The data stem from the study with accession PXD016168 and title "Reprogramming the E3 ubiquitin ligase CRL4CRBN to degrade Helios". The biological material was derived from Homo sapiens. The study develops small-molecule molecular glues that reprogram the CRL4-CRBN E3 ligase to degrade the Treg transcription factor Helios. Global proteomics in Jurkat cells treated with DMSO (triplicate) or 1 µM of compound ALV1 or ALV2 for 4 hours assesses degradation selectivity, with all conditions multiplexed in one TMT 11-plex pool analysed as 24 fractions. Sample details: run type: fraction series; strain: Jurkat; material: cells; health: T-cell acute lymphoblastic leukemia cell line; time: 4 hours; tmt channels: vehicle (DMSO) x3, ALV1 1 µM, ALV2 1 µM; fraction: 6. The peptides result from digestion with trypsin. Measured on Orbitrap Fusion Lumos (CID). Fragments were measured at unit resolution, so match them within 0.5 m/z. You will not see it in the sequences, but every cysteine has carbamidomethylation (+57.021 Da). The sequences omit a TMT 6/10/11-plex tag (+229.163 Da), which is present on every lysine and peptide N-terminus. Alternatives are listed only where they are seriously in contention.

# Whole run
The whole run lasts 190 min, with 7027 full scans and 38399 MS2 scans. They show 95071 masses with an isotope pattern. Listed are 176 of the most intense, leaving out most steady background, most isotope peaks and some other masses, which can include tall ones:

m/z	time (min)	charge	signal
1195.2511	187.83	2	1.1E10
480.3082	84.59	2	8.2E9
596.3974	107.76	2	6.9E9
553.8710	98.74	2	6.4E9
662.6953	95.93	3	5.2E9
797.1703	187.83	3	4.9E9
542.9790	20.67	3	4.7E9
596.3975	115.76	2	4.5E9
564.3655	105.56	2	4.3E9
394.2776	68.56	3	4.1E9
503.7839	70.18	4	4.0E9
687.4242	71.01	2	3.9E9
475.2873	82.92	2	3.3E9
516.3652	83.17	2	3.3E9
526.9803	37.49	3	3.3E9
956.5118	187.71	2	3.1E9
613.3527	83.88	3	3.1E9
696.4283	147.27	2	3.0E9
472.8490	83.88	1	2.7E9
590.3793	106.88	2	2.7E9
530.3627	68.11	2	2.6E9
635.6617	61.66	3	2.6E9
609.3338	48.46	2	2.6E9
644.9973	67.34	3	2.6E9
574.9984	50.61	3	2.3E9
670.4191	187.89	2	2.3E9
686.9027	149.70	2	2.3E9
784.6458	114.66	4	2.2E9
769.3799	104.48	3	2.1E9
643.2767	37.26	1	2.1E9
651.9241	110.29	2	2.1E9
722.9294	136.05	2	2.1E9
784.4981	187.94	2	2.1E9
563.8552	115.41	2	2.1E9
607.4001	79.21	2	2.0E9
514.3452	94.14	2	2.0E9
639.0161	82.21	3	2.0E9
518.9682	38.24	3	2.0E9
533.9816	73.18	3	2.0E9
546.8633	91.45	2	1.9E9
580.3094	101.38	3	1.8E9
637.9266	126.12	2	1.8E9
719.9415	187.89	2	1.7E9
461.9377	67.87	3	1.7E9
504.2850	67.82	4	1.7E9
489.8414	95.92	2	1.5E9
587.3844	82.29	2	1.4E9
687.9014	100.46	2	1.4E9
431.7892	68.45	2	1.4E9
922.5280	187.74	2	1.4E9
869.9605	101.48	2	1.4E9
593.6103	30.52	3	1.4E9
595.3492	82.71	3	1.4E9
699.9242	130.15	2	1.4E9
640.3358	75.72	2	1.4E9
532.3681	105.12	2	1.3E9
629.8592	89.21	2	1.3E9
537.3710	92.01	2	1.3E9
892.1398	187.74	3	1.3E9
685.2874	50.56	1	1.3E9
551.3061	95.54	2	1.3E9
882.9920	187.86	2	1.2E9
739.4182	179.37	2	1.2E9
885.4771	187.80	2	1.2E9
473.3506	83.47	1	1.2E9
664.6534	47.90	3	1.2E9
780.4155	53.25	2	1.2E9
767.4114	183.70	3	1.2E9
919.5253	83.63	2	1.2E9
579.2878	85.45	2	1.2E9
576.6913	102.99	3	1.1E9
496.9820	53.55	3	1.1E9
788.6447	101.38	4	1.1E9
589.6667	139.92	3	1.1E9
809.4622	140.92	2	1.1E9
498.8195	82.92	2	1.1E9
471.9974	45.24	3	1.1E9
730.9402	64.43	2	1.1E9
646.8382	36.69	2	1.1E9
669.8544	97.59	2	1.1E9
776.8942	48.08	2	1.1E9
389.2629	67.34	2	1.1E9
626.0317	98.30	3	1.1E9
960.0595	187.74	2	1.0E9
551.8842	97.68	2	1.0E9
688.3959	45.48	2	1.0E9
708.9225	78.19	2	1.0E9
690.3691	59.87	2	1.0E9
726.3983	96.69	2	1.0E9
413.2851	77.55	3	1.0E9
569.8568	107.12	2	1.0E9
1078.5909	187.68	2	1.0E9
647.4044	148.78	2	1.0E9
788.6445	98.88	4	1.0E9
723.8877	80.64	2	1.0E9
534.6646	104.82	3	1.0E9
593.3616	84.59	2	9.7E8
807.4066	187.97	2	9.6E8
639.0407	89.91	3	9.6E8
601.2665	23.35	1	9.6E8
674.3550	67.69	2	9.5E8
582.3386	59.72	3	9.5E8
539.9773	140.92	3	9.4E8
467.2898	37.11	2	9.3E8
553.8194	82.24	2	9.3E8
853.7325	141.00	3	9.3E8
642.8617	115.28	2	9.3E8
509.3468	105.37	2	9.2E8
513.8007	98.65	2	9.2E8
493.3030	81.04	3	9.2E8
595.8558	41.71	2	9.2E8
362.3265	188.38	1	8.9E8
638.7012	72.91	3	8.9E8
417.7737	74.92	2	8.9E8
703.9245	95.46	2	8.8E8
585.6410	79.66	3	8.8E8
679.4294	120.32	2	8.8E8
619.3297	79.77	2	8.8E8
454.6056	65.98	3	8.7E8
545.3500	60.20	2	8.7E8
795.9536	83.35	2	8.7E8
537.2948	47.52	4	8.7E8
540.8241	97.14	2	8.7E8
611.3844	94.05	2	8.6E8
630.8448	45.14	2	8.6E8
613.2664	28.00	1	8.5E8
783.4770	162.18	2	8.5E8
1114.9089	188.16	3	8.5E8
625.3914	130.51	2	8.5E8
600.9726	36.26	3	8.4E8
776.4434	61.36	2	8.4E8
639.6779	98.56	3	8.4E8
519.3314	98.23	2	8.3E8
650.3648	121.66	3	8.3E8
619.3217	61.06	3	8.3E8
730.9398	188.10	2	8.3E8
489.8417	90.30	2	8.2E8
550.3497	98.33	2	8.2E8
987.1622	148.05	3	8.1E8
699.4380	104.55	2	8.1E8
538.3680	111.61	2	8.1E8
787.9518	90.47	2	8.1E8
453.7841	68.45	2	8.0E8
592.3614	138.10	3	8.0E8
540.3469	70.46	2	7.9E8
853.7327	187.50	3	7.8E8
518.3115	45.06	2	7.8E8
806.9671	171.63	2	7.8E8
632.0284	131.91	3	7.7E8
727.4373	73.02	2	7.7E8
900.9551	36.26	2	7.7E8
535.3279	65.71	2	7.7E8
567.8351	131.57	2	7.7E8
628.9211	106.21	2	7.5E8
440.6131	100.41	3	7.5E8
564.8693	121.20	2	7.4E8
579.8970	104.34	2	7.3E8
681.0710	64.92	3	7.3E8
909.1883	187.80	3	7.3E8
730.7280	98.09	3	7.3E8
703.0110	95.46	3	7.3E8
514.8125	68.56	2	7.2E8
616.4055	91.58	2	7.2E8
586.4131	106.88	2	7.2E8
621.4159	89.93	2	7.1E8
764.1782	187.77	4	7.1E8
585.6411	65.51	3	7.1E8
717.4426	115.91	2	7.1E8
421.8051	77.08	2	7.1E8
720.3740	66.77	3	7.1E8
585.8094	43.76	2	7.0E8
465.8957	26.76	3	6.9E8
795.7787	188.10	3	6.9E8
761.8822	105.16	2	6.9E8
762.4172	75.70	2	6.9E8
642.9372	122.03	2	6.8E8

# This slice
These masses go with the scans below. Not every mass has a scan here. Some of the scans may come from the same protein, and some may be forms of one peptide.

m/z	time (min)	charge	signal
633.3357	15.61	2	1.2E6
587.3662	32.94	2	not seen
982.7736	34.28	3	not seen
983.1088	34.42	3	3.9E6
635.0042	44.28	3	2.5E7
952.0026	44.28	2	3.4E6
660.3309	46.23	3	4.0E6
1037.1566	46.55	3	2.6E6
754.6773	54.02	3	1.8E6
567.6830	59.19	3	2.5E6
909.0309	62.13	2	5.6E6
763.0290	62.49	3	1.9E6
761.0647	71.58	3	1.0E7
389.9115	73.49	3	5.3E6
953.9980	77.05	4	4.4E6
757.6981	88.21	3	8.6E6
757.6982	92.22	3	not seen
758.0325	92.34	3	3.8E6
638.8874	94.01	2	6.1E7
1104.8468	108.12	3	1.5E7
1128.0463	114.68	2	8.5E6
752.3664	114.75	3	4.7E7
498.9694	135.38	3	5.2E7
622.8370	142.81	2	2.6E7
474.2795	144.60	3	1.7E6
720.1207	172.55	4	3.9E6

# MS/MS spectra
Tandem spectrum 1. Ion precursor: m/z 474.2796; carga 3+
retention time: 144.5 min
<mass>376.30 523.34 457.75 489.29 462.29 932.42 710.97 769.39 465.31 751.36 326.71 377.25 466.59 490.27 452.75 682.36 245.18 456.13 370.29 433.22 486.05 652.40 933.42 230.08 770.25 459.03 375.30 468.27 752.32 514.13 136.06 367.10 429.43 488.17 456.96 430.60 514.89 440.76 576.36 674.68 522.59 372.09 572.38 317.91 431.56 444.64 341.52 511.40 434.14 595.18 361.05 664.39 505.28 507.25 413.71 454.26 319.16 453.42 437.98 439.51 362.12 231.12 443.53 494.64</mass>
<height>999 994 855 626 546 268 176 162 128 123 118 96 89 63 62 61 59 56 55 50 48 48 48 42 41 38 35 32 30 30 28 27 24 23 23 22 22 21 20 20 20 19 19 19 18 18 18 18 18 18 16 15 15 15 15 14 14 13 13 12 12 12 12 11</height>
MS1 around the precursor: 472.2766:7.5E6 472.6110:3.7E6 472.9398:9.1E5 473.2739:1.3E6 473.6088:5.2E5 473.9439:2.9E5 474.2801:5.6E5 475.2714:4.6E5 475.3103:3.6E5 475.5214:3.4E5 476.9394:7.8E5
Peak assignments: imm(Y) (136.06), y2 2+ (245.18), y3 2+ (326.71), y4 2+ (370.29), y1 (376.30), y1 13C (377.25), b6-H2O 2+ (457.75), b6 2+ (466.59), y2 (489.29), y2 13C (490.27), b7 2+ (523.34), y3 (652.40), b4 (682.36), b5-H2O (751.36), b5-H2O 13C (752.32), b5 (769.39), b5 13C (770.25), b6 (932.42), b6 13C (933.42)
Shortlist:
- AFFSSYLK (prob. 0.98)

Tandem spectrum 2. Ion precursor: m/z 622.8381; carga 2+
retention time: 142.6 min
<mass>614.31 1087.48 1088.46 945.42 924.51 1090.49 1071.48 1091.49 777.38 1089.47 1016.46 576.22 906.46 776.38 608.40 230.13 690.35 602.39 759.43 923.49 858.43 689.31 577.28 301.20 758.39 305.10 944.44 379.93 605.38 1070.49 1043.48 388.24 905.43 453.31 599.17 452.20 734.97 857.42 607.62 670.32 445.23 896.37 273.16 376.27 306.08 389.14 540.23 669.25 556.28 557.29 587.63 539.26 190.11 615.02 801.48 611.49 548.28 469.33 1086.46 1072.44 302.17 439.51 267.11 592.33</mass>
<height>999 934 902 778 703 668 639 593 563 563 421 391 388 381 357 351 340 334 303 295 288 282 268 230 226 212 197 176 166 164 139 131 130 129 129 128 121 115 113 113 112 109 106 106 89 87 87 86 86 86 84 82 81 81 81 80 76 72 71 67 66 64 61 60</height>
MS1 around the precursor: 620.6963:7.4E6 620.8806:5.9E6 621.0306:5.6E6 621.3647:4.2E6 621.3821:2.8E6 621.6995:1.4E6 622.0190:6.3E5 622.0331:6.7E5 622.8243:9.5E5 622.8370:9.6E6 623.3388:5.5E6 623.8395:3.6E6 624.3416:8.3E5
Peak assignments: a1 (273.16), b1 (301.20), y2-NH3 (305.10), b2 (388.24), b3 (445.23), y3-NH3 (452.20), y3 (469.33), y4-NH3 (539.26), a4 (548.28), y4 (556.28), b4 (576.22), y5 (669.25), b5 (689.31), b6-H2O (758.39), b6 (776.38), y7 (857.42), b7-H2O (905.43), b7 (923.49), y8 (944.44), b8 (1070.49)
Shortlist:
- ASGMLSFFR (prob. 0.99)

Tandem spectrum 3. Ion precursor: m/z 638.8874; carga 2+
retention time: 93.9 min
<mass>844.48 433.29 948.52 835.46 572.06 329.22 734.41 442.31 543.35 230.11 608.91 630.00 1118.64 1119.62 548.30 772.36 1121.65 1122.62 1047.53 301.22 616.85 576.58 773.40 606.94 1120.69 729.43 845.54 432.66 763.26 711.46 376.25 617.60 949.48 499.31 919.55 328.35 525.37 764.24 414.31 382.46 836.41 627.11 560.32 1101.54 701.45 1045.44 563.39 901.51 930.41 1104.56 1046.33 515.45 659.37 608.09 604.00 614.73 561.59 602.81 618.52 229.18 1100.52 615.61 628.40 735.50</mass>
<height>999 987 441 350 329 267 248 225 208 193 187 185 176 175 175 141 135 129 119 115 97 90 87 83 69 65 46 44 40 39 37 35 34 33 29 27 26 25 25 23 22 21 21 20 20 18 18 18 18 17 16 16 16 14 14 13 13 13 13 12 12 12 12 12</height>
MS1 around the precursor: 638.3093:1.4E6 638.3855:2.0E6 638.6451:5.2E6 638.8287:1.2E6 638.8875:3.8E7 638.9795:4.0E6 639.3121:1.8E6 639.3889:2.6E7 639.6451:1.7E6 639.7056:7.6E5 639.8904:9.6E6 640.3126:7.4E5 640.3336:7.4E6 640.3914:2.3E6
Peak assignments: a1 (301.22), b1 (329.22), y1 (376.25), a2 (414.31), y2 (433.29), b2 (442.31), b3-H2O (525.37), b3 (543.35), y3 (548.30), precursor-H2O 2+ (630.00), a4 (701.45), b4-H2O (711.46), b4 (729.43), y4 (734.41), y4 13C (735.50), y5 (835.46), y5 13C (836.41), b5 (844.48), b5 13C (845.54), b6 (901.51), y6 (948.52), y6 13C (949.48)
Shortlist:
- VLTWDGK (prob. 0.99)

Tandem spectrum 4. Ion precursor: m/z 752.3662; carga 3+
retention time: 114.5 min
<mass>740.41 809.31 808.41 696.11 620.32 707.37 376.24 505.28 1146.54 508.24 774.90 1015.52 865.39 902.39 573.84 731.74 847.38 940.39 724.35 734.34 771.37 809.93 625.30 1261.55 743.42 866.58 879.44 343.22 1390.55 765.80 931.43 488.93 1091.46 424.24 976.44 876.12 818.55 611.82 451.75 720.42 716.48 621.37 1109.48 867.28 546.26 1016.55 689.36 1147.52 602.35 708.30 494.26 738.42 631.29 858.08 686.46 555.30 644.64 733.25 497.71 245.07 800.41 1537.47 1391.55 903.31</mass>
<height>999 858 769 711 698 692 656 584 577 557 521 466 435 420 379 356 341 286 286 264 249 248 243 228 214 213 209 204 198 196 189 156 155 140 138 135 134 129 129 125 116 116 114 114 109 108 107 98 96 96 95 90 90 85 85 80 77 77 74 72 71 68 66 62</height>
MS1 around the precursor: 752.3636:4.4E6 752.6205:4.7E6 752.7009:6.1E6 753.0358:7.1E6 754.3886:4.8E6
Peak assignments: b1 (343.22), y1 (376.24), b6 2+ (451.75), y7 2+ (497.71), y2 (505.28), b7 2+ (508.24), y8-H2O 2+ (546.26), b3 (555.30), b8 2+ (573.84), y3-H2O (602.35), y9-H2O 2+ (611.82), y3 (620.32), y3 13C (621.37), b9 2+ (631.29), y4-H2O (689.36), b10 2+ (696.11), y4 (707.37), y4 13C (708.30), b11 2+ (724.35), y11-NH3 2+ or y11-H2O 2+ (734.34), b12-H2O 2+ (765.80), b5 (771.37), b12 2+ (774.90), y5 (808.41), b13-H2O 2+ (809.31), b13 2+ (818.55), y6-H2O (847.38), y6 (865.39), y6 13C (866.58), b14 2+ (876.12), b6 (902.39), b6 13C (903.31), b15-H2O 2+ (931.43), b15 2+ (940.39), y7-H2O (976.44), b7 (1015.52), b7 13C (1016.55), y8-H2O (1091.46), y8 (1109.48), b8 (1146.54), b8 13C (1147.52), b9 (1261.55), b10 (1390.55), b10 13C (1391.55)
Shortlist:
- IPDSEMLMDEGTSDEK (prob. 0.99)

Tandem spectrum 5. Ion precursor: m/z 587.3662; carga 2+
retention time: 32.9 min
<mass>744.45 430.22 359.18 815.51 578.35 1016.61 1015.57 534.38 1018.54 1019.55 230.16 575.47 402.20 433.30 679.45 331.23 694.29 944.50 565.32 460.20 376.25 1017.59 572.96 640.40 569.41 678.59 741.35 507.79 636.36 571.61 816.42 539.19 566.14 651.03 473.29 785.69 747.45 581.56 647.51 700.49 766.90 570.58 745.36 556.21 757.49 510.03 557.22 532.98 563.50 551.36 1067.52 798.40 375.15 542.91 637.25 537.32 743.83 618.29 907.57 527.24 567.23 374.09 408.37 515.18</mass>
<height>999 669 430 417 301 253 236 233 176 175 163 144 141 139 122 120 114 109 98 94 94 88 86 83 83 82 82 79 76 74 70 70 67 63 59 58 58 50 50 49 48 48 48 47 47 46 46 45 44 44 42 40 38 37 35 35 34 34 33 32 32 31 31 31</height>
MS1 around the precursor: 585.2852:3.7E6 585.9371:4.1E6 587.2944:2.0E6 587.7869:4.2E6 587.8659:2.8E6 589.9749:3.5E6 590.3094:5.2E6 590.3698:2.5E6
Peak assignments: a1 (331.23), b1 (359.18), y1 (376.25), a2 (402.20), y6 2+ (408.37), b2 (430.22), y2 (433.30), b3 (527.24), y3 (534.38), precursor-H2O 2+ (578.35), b4 (640.40), y4 (647.51), b5 (741.35), y5 (744.45), y5 13C (745.36), b6 (798.40), y6 (815.51), y6 13C (816.42)
Shortlist:
- EAPLTGK (prob. 0.99)

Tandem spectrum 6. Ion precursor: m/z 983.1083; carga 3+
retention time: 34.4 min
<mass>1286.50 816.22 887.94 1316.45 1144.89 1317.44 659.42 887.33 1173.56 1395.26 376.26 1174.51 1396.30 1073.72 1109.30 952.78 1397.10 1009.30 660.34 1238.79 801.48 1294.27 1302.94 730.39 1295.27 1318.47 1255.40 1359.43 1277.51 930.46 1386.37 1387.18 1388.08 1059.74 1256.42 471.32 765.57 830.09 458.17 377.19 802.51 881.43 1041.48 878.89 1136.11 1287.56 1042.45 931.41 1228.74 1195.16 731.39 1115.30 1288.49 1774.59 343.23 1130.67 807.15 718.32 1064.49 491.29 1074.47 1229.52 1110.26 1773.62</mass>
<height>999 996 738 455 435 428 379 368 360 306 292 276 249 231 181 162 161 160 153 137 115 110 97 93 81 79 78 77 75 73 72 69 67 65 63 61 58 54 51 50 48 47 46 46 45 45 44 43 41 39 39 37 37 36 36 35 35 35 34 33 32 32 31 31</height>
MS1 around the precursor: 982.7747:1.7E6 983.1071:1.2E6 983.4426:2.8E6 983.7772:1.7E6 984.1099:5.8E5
Peak assignments: b1 (343.23), y1 (376.26), y1 13C (377.19), b2 (471.32), y2 (491.29), y4 (659.42), y4 13C (660.34), b4 (718.32), y5 (730.39), y5 13C (731.39), y6 (801.48), y6 13C (802.51), y14 2+ (816.22), b11 2+ (830.09), b5 (881.43), b12 2+ (887.33), y7 (930.46), y7 13C (931.41), b15 2+ (1009.30), b16-H2O 2+ (1064.49), b16 2+ (1073.72), b17 2+ (1109.30), b18 2+ (1144.89), y10 (1173.56), y10 13C (1174.51), y19 2+ (1195.16), b20 2+ (1228.74), y20 2+ (1238.79), b21 2+ (1286.50), y21-NH3 2+ (1294.27), y21 2+ (1302.94), b8 (1316.45), b8 13C (1317.44), b12 (1773.62), b12 13C (1774.59)
Shortlist:
- LQSCYCCDGREDGGEEAAPADK via the M+1 peak (prob. 0.99)

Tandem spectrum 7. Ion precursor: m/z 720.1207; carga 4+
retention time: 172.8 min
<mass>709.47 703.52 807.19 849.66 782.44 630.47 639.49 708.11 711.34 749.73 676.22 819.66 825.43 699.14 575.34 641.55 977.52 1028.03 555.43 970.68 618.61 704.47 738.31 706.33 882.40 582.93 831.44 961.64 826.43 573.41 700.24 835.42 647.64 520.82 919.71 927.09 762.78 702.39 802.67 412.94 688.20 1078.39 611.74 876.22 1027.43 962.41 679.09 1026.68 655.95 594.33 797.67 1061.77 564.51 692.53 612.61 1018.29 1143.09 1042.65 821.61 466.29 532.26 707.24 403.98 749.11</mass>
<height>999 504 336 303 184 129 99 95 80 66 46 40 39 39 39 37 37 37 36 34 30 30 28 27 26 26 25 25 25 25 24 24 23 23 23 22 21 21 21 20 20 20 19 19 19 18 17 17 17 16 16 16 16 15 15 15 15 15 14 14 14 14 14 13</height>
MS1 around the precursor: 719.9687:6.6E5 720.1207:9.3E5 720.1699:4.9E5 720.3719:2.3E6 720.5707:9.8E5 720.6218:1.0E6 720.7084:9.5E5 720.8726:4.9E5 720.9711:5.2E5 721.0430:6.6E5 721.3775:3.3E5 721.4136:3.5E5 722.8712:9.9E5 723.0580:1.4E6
Peak assignments: y5 (575.34), b4-NH3 (706.33), b4-NH3 13C (707.24), b17-H2O 3+ (708.11), y6 (738.31), y14 2+ (819.66), y7 (825.43), y7 13C (826.43), y16 2+ (919.71), b14 2+ (927.09), b15 2+ (970.68)
Shortlist:
- HVQETTDSILSHFQSLSYSLAER (prob. 0.99)

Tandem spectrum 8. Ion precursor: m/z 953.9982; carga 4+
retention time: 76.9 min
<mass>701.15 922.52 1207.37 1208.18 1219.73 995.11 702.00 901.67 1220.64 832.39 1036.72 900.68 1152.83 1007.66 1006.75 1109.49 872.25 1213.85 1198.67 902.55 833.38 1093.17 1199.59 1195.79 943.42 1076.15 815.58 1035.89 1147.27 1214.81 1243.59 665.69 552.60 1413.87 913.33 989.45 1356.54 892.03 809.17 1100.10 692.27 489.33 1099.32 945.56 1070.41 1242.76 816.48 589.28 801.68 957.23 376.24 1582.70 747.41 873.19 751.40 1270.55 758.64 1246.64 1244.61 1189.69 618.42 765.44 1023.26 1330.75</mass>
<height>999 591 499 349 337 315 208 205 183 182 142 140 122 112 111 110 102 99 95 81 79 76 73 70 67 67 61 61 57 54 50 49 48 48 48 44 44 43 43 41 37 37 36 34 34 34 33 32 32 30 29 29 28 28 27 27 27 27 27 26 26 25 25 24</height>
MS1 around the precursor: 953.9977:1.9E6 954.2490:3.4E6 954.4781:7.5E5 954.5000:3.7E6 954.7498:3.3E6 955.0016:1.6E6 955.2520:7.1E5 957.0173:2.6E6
Peak assignments: y1 (376.24), y2 (489.33), b3 (589.28), y3 (618.42), y10 2+ (701.15), y4 (747.41), y11 2+ (758.64), y12 2+ (809.17), b5 (832.39), b5 13C (833.38), b13 2+ (872.25), b14 2+ (900.68), y14 2+ (901.67), b15 2+ (957.23), b16 2+ (1006.75), y16 2+ (1007.66), b18 2+ (1099.32), b20 2+ (1207.37), b21 2+ (1242.76)
Shortlist:
- ETEQDRPSQNNTIGLVGQTDAPEVTREELK (prob. 0.99)

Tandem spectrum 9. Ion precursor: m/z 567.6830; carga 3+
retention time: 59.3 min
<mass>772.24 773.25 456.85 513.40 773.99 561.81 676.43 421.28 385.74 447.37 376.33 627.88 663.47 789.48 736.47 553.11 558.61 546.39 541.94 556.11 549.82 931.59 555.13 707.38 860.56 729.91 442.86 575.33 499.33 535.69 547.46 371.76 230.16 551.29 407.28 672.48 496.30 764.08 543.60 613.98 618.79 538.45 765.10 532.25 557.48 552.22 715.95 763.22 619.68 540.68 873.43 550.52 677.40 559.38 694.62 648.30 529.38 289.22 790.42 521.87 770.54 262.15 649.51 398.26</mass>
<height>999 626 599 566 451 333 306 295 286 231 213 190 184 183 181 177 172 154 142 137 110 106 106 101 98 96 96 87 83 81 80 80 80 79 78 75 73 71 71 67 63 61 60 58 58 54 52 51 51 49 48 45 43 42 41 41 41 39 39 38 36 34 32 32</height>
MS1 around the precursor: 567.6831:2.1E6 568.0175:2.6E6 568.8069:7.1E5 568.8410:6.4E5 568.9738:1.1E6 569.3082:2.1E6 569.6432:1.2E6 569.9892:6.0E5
Peak assignments: y1 (376.33), b6 2+ (421.28), b7 2+ (456.85), y8 2+ (551.29), precursor-H2O 3+ (561.81), b11 2+ (663.47), y5 (789.48), y5 13C (790.42), y6 (860.56)
Shortlist:
- GSIIQLANGELK (prob. 0.65)

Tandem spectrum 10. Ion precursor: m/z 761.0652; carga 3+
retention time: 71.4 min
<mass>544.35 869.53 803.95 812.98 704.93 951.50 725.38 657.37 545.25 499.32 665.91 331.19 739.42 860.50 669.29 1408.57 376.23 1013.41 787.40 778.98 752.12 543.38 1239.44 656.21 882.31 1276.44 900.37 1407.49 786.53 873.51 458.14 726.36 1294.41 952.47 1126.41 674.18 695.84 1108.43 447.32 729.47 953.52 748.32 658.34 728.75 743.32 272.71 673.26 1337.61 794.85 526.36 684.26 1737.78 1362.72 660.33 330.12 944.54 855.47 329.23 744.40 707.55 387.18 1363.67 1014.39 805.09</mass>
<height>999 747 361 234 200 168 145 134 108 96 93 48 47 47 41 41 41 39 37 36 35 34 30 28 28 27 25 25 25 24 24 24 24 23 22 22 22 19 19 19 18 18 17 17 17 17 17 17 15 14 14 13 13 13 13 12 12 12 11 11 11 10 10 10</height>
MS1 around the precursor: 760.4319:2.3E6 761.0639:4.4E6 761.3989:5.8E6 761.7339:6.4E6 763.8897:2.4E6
Peak assignments: b1 (331.19), y1 (376.23), y2 (447.32), b3 (499.32), y3 (544.35), y3 13C (545.25), y4 (657.37), y4 13C (658.34), y10 2+ (665.91), b10 2+ (669.29), b11-H2O 2+ (695.84), b11 2+ (704.93), b5 (725.38), b5 13C (726.36), b12-H2O 2+ (739.42), y12 2+ (778.98), y5 (786.53), b13-H2O 2+ (803.95), b13 2+ (812.98), b14-H2O 2+ (860.50), b14 2+ (869.53), y6 (873.51), y7 (944.54), b7 (951.50), b7 13C (952.47), b10 (1337.61), b11 (1408.57), b14 (1737.78)
Shortlist:
- TPAPEPEPCEASELPAK (prob. 0.99)

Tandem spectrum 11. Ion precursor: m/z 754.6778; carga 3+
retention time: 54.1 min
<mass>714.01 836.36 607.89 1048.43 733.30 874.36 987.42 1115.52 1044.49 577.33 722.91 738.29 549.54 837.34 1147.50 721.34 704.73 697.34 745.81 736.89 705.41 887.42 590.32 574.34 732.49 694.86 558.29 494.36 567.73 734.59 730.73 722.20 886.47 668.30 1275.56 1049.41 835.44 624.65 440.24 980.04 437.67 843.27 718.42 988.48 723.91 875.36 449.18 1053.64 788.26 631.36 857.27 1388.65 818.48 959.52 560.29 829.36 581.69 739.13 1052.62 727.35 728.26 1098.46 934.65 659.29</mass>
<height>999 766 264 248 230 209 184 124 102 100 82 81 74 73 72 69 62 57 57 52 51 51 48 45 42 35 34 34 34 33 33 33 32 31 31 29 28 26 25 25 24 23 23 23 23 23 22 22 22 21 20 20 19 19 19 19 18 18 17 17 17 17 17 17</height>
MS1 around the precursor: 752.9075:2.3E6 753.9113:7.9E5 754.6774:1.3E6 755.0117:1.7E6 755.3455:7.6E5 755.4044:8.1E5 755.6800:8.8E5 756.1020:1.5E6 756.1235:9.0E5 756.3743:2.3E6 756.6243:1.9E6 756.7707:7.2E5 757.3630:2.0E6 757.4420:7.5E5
Peak assignments: y6 2+ (437.67), y7 2+ (494.36), b9 2+ (574.34), y4 (577.33), b4 (590.32), y9 2+ (607.89), b11 2+ (694.86), y5-NH3 (697.34), y11 2+ (714.01), b5 (721.34), b5 13C (722.20), b6 (836.36), b6 13C (837.34), y6 (874.36), y6 13C (875.36), b15 2+ (980.04), y7 (987.42), y7 13C (988.48), b16 2+ (1044.49), b8 (1048.43), b8 13C (1049.41), y8 (1115.52), b9 (1147.50), b10 (1275.56), b11 (1388.65)
Shortlist:
- DTGSMDPDVQLCHCIER (prob. 0.99)

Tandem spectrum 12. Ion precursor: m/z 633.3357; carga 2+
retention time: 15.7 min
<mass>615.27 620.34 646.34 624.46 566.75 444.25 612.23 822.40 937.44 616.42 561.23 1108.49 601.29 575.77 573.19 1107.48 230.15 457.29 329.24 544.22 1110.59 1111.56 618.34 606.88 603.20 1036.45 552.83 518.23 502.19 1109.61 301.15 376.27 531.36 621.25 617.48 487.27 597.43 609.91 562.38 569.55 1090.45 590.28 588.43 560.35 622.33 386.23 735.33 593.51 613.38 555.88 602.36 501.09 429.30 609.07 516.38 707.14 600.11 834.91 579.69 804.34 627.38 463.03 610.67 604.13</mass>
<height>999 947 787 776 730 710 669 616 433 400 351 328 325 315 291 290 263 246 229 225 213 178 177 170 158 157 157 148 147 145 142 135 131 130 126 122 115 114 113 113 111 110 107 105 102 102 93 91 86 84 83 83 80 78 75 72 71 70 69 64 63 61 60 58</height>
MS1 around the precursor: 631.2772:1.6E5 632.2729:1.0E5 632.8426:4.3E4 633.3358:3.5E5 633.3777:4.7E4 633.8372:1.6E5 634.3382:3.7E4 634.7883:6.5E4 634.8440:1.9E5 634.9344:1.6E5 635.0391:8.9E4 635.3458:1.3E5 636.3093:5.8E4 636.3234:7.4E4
Peak assignments: none made
Shortlist: unassigned

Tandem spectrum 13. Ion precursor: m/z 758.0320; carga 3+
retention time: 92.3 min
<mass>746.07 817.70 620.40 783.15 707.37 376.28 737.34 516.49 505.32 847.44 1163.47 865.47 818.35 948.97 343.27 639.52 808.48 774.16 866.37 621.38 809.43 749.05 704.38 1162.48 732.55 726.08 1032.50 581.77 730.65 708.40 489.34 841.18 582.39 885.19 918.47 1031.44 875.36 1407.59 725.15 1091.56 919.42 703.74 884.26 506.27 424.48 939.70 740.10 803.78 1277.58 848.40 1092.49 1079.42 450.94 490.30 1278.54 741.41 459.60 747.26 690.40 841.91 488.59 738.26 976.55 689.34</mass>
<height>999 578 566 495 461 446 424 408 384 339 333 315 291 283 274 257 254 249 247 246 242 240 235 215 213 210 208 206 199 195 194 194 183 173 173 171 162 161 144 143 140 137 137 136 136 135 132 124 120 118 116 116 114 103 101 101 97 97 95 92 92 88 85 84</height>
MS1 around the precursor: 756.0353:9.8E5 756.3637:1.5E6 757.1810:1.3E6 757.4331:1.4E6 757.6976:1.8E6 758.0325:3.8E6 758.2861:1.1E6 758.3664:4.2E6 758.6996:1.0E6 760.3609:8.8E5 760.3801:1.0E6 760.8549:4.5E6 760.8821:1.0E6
Peak assignments: b1 (343.27), y1 (376.28), y2 (505.32), y2 13C (506.27), b7 2+ (516.49), b8 2+ (581.77), y3 (620.40), y3 13C (621.38), b9 2+ (639.52), y4-H2O (689.34), y4-NH3 (690.40), b10 2+ (703.74), y4 (707.37), y4 13C (708.40), b11 2+ (732.55), b12 2+ (783.15), y5 (808.48), b13-H2O 2+ (817.70), y6-H2O (847.44), y6 (865.47), b6 (918.47), b7 (1031.44), y8-H2O (1091.56), y8-H2O 13C (1092.49), b8 (1162.48), b9 (1277.58), b9 13C (1278.54)
Shortlist:
- IPDSEM[Oxidation]LMDEGTSDEK via the M+1 peak (prob. 0.98)

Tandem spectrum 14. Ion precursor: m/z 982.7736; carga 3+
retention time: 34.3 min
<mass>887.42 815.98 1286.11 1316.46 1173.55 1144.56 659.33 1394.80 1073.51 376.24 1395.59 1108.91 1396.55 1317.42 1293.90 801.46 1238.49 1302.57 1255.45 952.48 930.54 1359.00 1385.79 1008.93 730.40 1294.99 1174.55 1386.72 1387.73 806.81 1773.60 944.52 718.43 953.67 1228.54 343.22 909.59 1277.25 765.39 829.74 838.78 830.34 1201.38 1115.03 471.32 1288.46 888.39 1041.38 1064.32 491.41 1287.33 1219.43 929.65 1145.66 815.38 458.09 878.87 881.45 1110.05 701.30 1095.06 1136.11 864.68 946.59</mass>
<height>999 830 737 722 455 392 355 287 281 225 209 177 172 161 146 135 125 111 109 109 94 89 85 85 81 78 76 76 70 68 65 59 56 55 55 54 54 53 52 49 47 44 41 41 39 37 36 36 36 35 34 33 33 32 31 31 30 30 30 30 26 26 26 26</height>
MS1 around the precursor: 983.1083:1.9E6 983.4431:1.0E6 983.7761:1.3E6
Peak assignments: b1 (343.22), y1 (376.24), b2 (471.32), y2 (491.41), y4 (659.33), b4-NH3 (701.30), b4 (718.43), y5 (730.40), b10 2+ (765.39), y6 (801.46), y14-H2O 2+ (806.81), y14 2+ (815.98), b11 2+ (829.74), b5 (881.45), b12 2+ (887.42), y7 (930.54), b15 2+ (1008.93), b6 (1041.38), b16 2+ (1073.51), b17 2+ (1108.91), y18 2+ (1115.03), b18 2+ (1144.56), y10 (1173.55), y10 13C (1174.55), b7 (1201.38), b20-H2O 2+ (1219.43), b20 2+ (1228.54), y20 2+ (1238.49), b21 2+ (1286.11), y21-NH3 2+ or y21-H2O 2+ (1293.90), y21 2+ (1302.57), b8 (1316.46), b8 13C (1317.42), b12 (1773.60)
Shortlist:
- LQSCYCCDGREDGGEEAAPADK (prob. 0.99)

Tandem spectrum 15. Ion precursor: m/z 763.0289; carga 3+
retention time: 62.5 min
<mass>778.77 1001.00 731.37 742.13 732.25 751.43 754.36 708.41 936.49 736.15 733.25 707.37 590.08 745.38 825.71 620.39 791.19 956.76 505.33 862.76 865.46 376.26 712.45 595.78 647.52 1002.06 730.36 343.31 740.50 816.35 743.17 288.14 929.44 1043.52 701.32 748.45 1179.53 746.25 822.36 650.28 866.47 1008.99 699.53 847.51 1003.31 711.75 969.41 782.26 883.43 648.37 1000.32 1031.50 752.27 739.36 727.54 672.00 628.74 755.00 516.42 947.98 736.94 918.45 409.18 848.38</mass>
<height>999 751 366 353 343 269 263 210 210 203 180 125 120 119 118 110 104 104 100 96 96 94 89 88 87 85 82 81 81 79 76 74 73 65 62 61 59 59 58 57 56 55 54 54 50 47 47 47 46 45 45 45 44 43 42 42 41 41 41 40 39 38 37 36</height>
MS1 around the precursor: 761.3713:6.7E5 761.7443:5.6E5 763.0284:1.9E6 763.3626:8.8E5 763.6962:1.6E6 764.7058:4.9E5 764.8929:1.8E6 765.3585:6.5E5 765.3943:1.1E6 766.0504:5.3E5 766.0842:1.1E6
Relative to scan 4, the neutral mass is about 31.99 Da heavier. Recurring here: that scan's b1, y1, y2, y3, y4 and y6. Shifted by that mass, divided by the ion's charge: scan 4's b8 2+ to 590.08, b9 2+ to 647.52, b11 2+ to 740.50, b12 2+ to 791.19, b15 2+ to 956.76.
Peak assignments: b1 (343.31), y1 (376.26), y2 (505.33), b8 2+ (590.08), y3 (620.39), y9 2+ (628.74), b9 2+ (647.52), y4 (707.37), b11-H2O 2+ (731.37), b11 2+ (740.50), b12 2+ (791.19), y6-H2O (847.51), y6 (865.46), y6 13C (866.47), b6 (918.45), b15 2+ (956.76), b7 (1031.50)
Shortlist:
- IPDSEM[Oxidation]LM[Oxidation]DEGTSDEK (prob. 0.90)

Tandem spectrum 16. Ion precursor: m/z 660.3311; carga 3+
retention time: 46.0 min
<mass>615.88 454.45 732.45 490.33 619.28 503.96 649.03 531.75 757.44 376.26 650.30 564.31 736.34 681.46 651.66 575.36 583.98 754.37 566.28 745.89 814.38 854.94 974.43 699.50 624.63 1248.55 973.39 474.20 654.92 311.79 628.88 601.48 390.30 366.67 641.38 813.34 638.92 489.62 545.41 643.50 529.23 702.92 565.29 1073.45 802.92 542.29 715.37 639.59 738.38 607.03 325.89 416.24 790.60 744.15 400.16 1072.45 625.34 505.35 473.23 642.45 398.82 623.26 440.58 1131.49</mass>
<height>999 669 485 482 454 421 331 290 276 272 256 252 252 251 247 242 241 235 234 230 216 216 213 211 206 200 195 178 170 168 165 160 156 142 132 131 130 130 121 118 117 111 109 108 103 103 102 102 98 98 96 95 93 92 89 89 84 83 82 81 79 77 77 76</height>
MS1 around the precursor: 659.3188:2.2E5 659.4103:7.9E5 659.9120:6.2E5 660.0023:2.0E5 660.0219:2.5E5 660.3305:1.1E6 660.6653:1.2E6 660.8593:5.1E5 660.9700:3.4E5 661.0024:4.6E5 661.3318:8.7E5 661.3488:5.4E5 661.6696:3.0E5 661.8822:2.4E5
Peak assignments: b3 2+ (325.89), b4 2+ (390.30), y3 (400.16), b1 (416.24), b5 2+ (454.45), b6 2+ (503.96), y4 (529.23), b7 2+ (583.98), y5-NH3 (625.34), b3 (650.30), y6-H2O (681.46), y6 (699.50), b11 2+ (790.60), y7 (813.34), y8 (973.39), y9 (1072.45)
Shortlist:
- WPHEQVCNGLEQPR (prob. 0.99)

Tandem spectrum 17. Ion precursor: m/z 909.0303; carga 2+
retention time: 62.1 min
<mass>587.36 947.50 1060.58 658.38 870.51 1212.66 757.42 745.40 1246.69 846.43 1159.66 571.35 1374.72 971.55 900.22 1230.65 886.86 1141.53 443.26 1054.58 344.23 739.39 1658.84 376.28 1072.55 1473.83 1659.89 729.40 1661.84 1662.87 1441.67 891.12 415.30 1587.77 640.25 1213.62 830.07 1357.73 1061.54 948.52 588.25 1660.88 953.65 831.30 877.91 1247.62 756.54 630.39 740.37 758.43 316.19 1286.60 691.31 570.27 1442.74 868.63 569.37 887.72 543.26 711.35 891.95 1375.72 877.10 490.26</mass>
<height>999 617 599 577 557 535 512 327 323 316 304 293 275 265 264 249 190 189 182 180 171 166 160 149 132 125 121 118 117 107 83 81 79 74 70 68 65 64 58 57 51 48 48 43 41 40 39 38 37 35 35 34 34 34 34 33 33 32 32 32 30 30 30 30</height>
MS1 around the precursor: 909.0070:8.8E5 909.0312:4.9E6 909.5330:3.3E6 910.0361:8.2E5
Peak assignments: a1 (316.19), b1 (344.23), y1 (376.28), a2 (415.30), b2 (443.26), y2 (490.26), a3 (543.26), y3-H2O (569.37), y3-NH3 (570.27), b3 (571.35), y3 (587.36), y3 13C (588.25), a4 (630.39), b4-H2O (640.25), y4 or b4 (658.38), a5 (729.40), b5-H2O (739.39), y5 (745.40), b5 (757.42), b5 13C (758.43), y6 (846.43), b6 (870.51), precursor-H2O 2+ (900.22), y7 (947.50), y7 13C (948.52), b7-H2O (953.65), b7 (971.55), b8-H2O (1054.58), y8 (1060.58), y8 13C (1061.54), b8 (1072.55), b9-H2O (1141.53), y9 (1159.66), b10-H2O (1212.66), b10 (1230.65), y10 (1246.69), y10 13C (1247.62), y11-NH3 (1357.73), y11 (1374.72), y11 13C (1375.72), b12 (1441.67), b12 13C (1442.74), y12 (1473.83)
Shortlist:
- NVQSVITTSAPNK (prob. 0.99)

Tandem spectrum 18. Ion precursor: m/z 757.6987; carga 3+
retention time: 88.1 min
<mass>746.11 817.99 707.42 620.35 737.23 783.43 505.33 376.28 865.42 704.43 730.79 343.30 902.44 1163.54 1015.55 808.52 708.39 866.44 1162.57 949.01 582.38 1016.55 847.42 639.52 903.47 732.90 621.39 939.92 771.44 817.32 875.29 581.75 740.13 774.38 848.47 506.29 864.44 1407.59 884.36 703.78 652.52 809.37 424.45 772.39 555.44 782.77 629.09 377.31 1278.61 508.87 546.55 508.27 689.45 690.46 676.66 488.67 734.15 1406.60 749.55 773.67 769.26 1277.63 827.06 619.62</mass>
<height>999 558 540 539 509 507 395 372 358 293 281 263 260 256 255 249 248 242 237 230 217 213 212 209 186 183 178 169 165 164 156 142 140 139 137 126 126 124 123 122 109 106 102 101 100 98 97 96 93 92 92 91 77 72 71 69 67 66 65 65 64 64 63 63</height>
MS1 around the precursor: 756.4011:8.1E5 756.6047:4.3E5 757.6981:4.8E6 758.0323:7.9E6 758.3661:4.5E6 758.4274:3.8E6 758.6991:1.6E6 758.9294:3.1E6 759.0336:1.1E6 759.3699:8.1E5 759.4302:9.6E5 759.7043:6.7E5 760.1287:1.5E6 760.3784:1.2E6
Compared with scan 15, the neutral mass is about 15.99 Da lighter. Shared peaks include that scan's b1, y1, y2, y3, y4, y6 and y9 2+. Moved by the same mass, divided by the ion's charge: that scan's b6 to 902.44, b7 to 1015.55, b8 2+ to 581.75, b9 2+ to 639.52, b12 2+ to 782.77.
Peak assignments: b1 (343.30), y1 (376.28), y1 13C (377.31), y2 (505.33), y2 13C (506.29), y8 2+ or b3 (555.44), b8 2+ (581.75), y3 (620.35), y3 13C (621.39), y9 2+ (629.09), b9 2+ (639.52), y4-H2O (689.45), b10 2+ (703.78), y4 (707.42), y4 13C (708.39), b5 (771.44), b5 13C (772.39), b12 2+ (782.77), y5 (808.52), y5 13C (809.37), y6-H2O (847.42), y6 (865.42), y6 13C (866.44), b14 2+ or b6-H2O (884.36), b6 (902.44), b6 13C (903.47), b7 (1015.55), b8 (1162.57), b9 (1277.63), b10 (1406.60)
Shortlist:
- IPDSEMLM[Oxidation]DEGTSDEK (prob. 0.99)

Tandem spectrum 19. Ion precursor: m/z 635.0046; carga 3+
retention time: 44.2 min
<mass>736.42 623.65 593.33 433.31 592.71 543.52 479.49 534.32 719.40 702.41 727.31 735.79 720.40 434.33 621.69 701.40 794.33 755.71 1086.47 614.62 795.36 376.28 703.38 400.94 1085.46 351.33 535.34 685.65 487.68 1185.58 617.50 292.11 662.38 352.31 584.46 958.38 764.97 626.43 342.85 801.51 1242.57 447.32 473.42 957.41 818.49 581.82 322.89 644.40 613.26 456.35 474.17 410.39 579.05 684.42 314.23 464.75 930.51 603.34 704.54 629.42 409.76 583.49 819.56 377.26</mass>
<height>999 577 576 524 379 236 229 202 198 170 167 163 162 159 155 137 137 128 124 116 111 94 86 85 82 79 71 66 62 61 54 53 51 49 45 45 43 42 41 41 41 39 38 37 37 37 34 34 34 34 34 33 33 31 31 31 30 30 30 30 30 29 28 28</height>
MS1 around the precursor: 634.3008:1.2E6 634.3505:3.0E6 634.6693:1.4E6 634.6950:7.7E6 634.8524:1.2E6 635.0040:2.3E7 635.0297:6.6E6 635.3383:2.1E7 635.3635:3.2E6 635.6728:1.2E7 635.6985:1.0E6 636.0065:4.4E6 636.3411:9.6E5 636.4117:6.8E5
Peak assignments: y1 (376.28), y1 13C (377.26), y6 2+ (409.76), y2 (433.31), y2 13C (434.33), y7-H2O 2+ (464.75), b7 2+ (479.49), y3 (534.32), y3 13C (535.34), b8 2+ (543.52), b9 2+ (592.71), a5 (603.34), b5-H2O (613.26), b10 2+ (621.69), y4-H2O (644.40), y4 (662.38), y5-H2O (701.40), y5-NH3 (702.41), y5-NH3 13C (703.38), y5 (719.40), b12-H2O 2+ or b12-NH3 2+ (727.31), b12 2+ (735.79), b6 (794.33), y6-NH3 (801.51), y6 (818.49), b7 (957.41), b8 (1085.46)
Shortlist:
- GADSAYYQVGQTGK (prob. 0.99)

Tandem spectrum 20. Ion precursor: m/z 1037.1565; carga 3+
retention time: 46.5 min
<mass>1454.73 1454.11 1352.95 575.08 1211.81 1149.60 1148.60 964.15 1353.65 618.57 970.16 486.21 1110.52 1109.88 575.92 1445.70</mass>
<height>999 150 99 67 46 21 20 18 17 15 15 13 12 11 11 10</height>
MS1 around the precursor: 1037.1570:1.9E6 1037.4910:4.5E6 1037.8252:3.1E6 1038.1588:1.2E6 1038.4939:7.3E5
Peak assignments: none made
Shortlist: no peptide assigned

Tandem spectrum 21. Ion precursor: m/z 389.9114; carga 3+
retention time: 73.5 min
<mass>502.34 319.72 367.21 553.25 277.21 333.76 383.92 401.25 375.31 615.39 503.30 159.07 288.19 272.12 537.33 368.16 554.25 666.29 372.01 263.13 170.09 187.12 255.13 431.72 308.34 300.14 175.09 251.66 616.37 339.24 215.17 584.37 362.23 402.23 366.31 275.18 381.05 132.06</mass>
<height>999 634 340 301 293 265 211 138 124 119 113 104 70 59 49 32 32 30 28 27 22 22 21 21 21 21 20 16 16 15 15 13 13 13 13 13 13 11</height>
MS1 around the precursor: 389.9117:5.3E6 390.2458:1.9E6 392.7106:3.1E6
Peak assignments: imm(W) (159.07), b2 2+ (277.21), y2 (288.19), y5 2+ (308.34), b3 2+ (333.76), b1 (367.21), b1 13C (368.16), b4-H2O 2+ (375.31), precursor-H2O 3+ (383.92), y3 (401.25), y3 13C (402.23), b5-H2O 2+ (431.72), y4 (502.34), y4 13C (503.30), b2 (553.25), b2 13C (554.25), y5 (615.39), y5 13C (616.37), b3 (666.29)
Shortlist:
- HWITIIR (prob. 0.99)

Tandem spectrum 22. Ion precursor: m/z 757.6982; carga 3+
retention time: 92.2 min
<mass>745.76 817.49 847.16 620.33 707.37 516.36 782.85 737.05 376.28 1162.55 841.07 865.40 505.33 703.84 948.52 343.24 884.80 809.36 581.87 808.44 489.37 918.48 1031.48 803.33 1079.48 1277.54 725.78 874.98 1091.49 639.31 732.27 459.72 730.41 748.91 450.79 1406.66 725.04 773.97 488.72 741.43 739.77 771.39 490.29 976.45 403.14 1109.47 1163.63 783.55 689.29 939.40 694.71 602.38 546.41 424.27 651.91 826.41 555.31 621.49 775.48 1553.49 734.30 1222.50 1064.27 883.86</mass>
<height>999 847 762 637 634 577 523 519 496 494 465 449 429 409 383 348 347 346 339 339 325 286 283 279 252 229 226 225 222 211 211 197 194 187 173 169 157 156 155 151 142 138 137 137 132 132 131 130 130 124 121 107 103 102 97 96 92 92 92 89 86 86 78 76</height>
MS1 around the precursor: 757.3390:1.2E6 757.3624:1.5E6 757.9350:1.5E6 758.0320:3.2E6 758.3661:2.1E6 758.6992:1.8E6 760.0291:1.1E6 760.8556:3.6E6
The same precursor as scan 18, but 4 min later. A modification may sit on another residue here, which would move the fragments between the two sites. Shared peaks include that scan's b10 2+, b12 2+, y1, y2, y3, y4, y5 and y6.
Peak assignments: b1 (343.24), y1 (376.28), b6 2+ (459.72), y2 (505.33), y8-H2O 2+ (546.41), b3 or y8 2+ (555.31), b8 2+ (581.87), y3-H2O (602.38), y3 (620.33), y3 13C (621.49), b9 2+ (639.31), y4-H2O (689.29), b10 2+ (703.84), y4 (707.37), b11 2+ (732.27), b5 (771.39), b12-H2O 2+ (773.97), b12 2+ (782.85), y5 (808.44), b13-H2O 2+ (817.49), b13 2+ (826.41), y6 (865.40), b14-H2O 2+ (874.98), b14 2+ (883.86), b6 (918.48), b15-H2O 2+ (939.40), b15 2+ (948.52), y7-H2O (976.45), b7 (1031.48), y8-H2O (1091.49), y8 (1109.47), b8 (1162.55), b8 13C (1163.63), y9-H2O (1222.50), b9 (1277.54), b10 (1406.66)
Shortlist:
- IPDSEM[Oxidation]LMDEGTSDEK (prob. 0.99)

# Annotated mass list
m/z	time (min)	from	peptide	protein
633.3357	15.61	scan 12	no label	-
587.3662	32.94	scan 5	EAPLTGK	KRI1
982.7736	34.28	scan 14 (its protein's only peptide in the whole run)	LQSCYCCDGREDGGEEAAPADK	RAI1 (rests on one peptide)
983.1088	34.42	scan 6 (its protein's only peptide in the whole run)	LQSCYCCDGREDGGEEAAPADK via the M+1 peak	RAI1 (rests on one peptide)
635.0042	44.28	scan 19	GADSAYYQVGQTGK	PIKFYVE
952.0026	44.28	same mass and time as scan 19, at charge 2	GADSAYYQVGQTGK	PIKFYVE
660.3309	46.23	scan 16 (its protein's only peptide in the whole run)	WPHEQVCNGLEQPR	APBA2 (rests on one peptide)
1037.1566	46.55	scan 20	no label	-
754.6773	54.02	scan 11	DTGSMDPDVQLCHCIER	INTS2
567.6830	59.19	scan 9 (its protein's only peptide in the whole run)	GSIIQLANGELK (uncertain)	ATXN1, if the peptide is right (rests on one peptide)
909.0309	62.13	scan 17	NVQSVITTSAPNK	INTS2
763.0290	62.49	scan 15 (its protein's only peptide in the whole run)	IPDSEM[Oxidation]LM[Oxidation]DEGTSDEK	FAM169A (rests on one peptide)
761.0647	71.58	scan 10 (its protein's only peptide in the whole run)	TPAPEPEPCEASELPAK	CIZ1 (rests on one peptide)
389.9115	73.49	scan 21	HWITIIR	MACF1 (or a close relative)
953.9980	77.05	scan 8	ETEQDRPSQNNTIGLVGQTDAPEVTREELK	INTS2
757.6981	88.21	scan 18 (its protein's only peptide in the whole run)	IPDSEMLM[Oxidation]DEGTSDEK	FAM169A (rests on one peptide)
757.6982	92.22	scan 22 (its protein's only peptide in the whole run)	IPDSEM[Oxidation]LMDEGTSDEK	FAM169A (rests on one peptide)
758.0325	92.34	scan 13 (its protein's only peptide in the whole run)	IPDSEM[Oxidation]LMDEGTSDEK via the M+1 peak	FAM169A (rests on one peptide)
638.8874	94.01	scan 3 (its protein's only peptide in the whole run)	VLTWDGK	USP36 (rests on one peptide)
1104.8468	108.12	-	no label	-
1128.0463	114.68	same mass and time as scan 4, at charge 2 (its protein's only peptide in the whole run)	IPDSEMLMDEGTSDEK	FAM169A (rests on one peptide)
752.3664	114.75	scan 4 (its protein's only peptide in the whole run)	IPDSEMLMDEGTSDEK	FAM169A (rests on one peptide)
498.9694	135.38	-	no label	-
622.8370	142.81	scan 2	ASGMLSFFR	PIKFYVE
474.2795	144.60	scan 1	AFFSSYLK	QSOX2
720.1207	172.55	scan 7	HVQETTDSILSHFQSLSYSLAER	MACF1

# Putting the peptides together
- Scans 2 and 19: 2 peptides of 1-phosphatidylinositol 3-phosphate 5-kinase (PIKFYVE, Q9Y2I7). These scans cover residues 1740-1748 and 1767-1780 of its 2098 residues.
- Scans 7 and 21: 2 peptides of Microtubule-actin cross-linking factor 1, isoforms 1/2/3/4/5 (MACF1, Q9UPN3). These scans cover residues 4081-4103 and 6850-6856 of its 7388 residues. 1 of the peptides could also come from a close relative.
- Scans 8, 11 and 17: 3 peptides of Integrator complex subunit 2 (INTS2, Q9H0H0). These scans cover residues 898-927, 965-977 and 1175-1191 of its 1204 residues.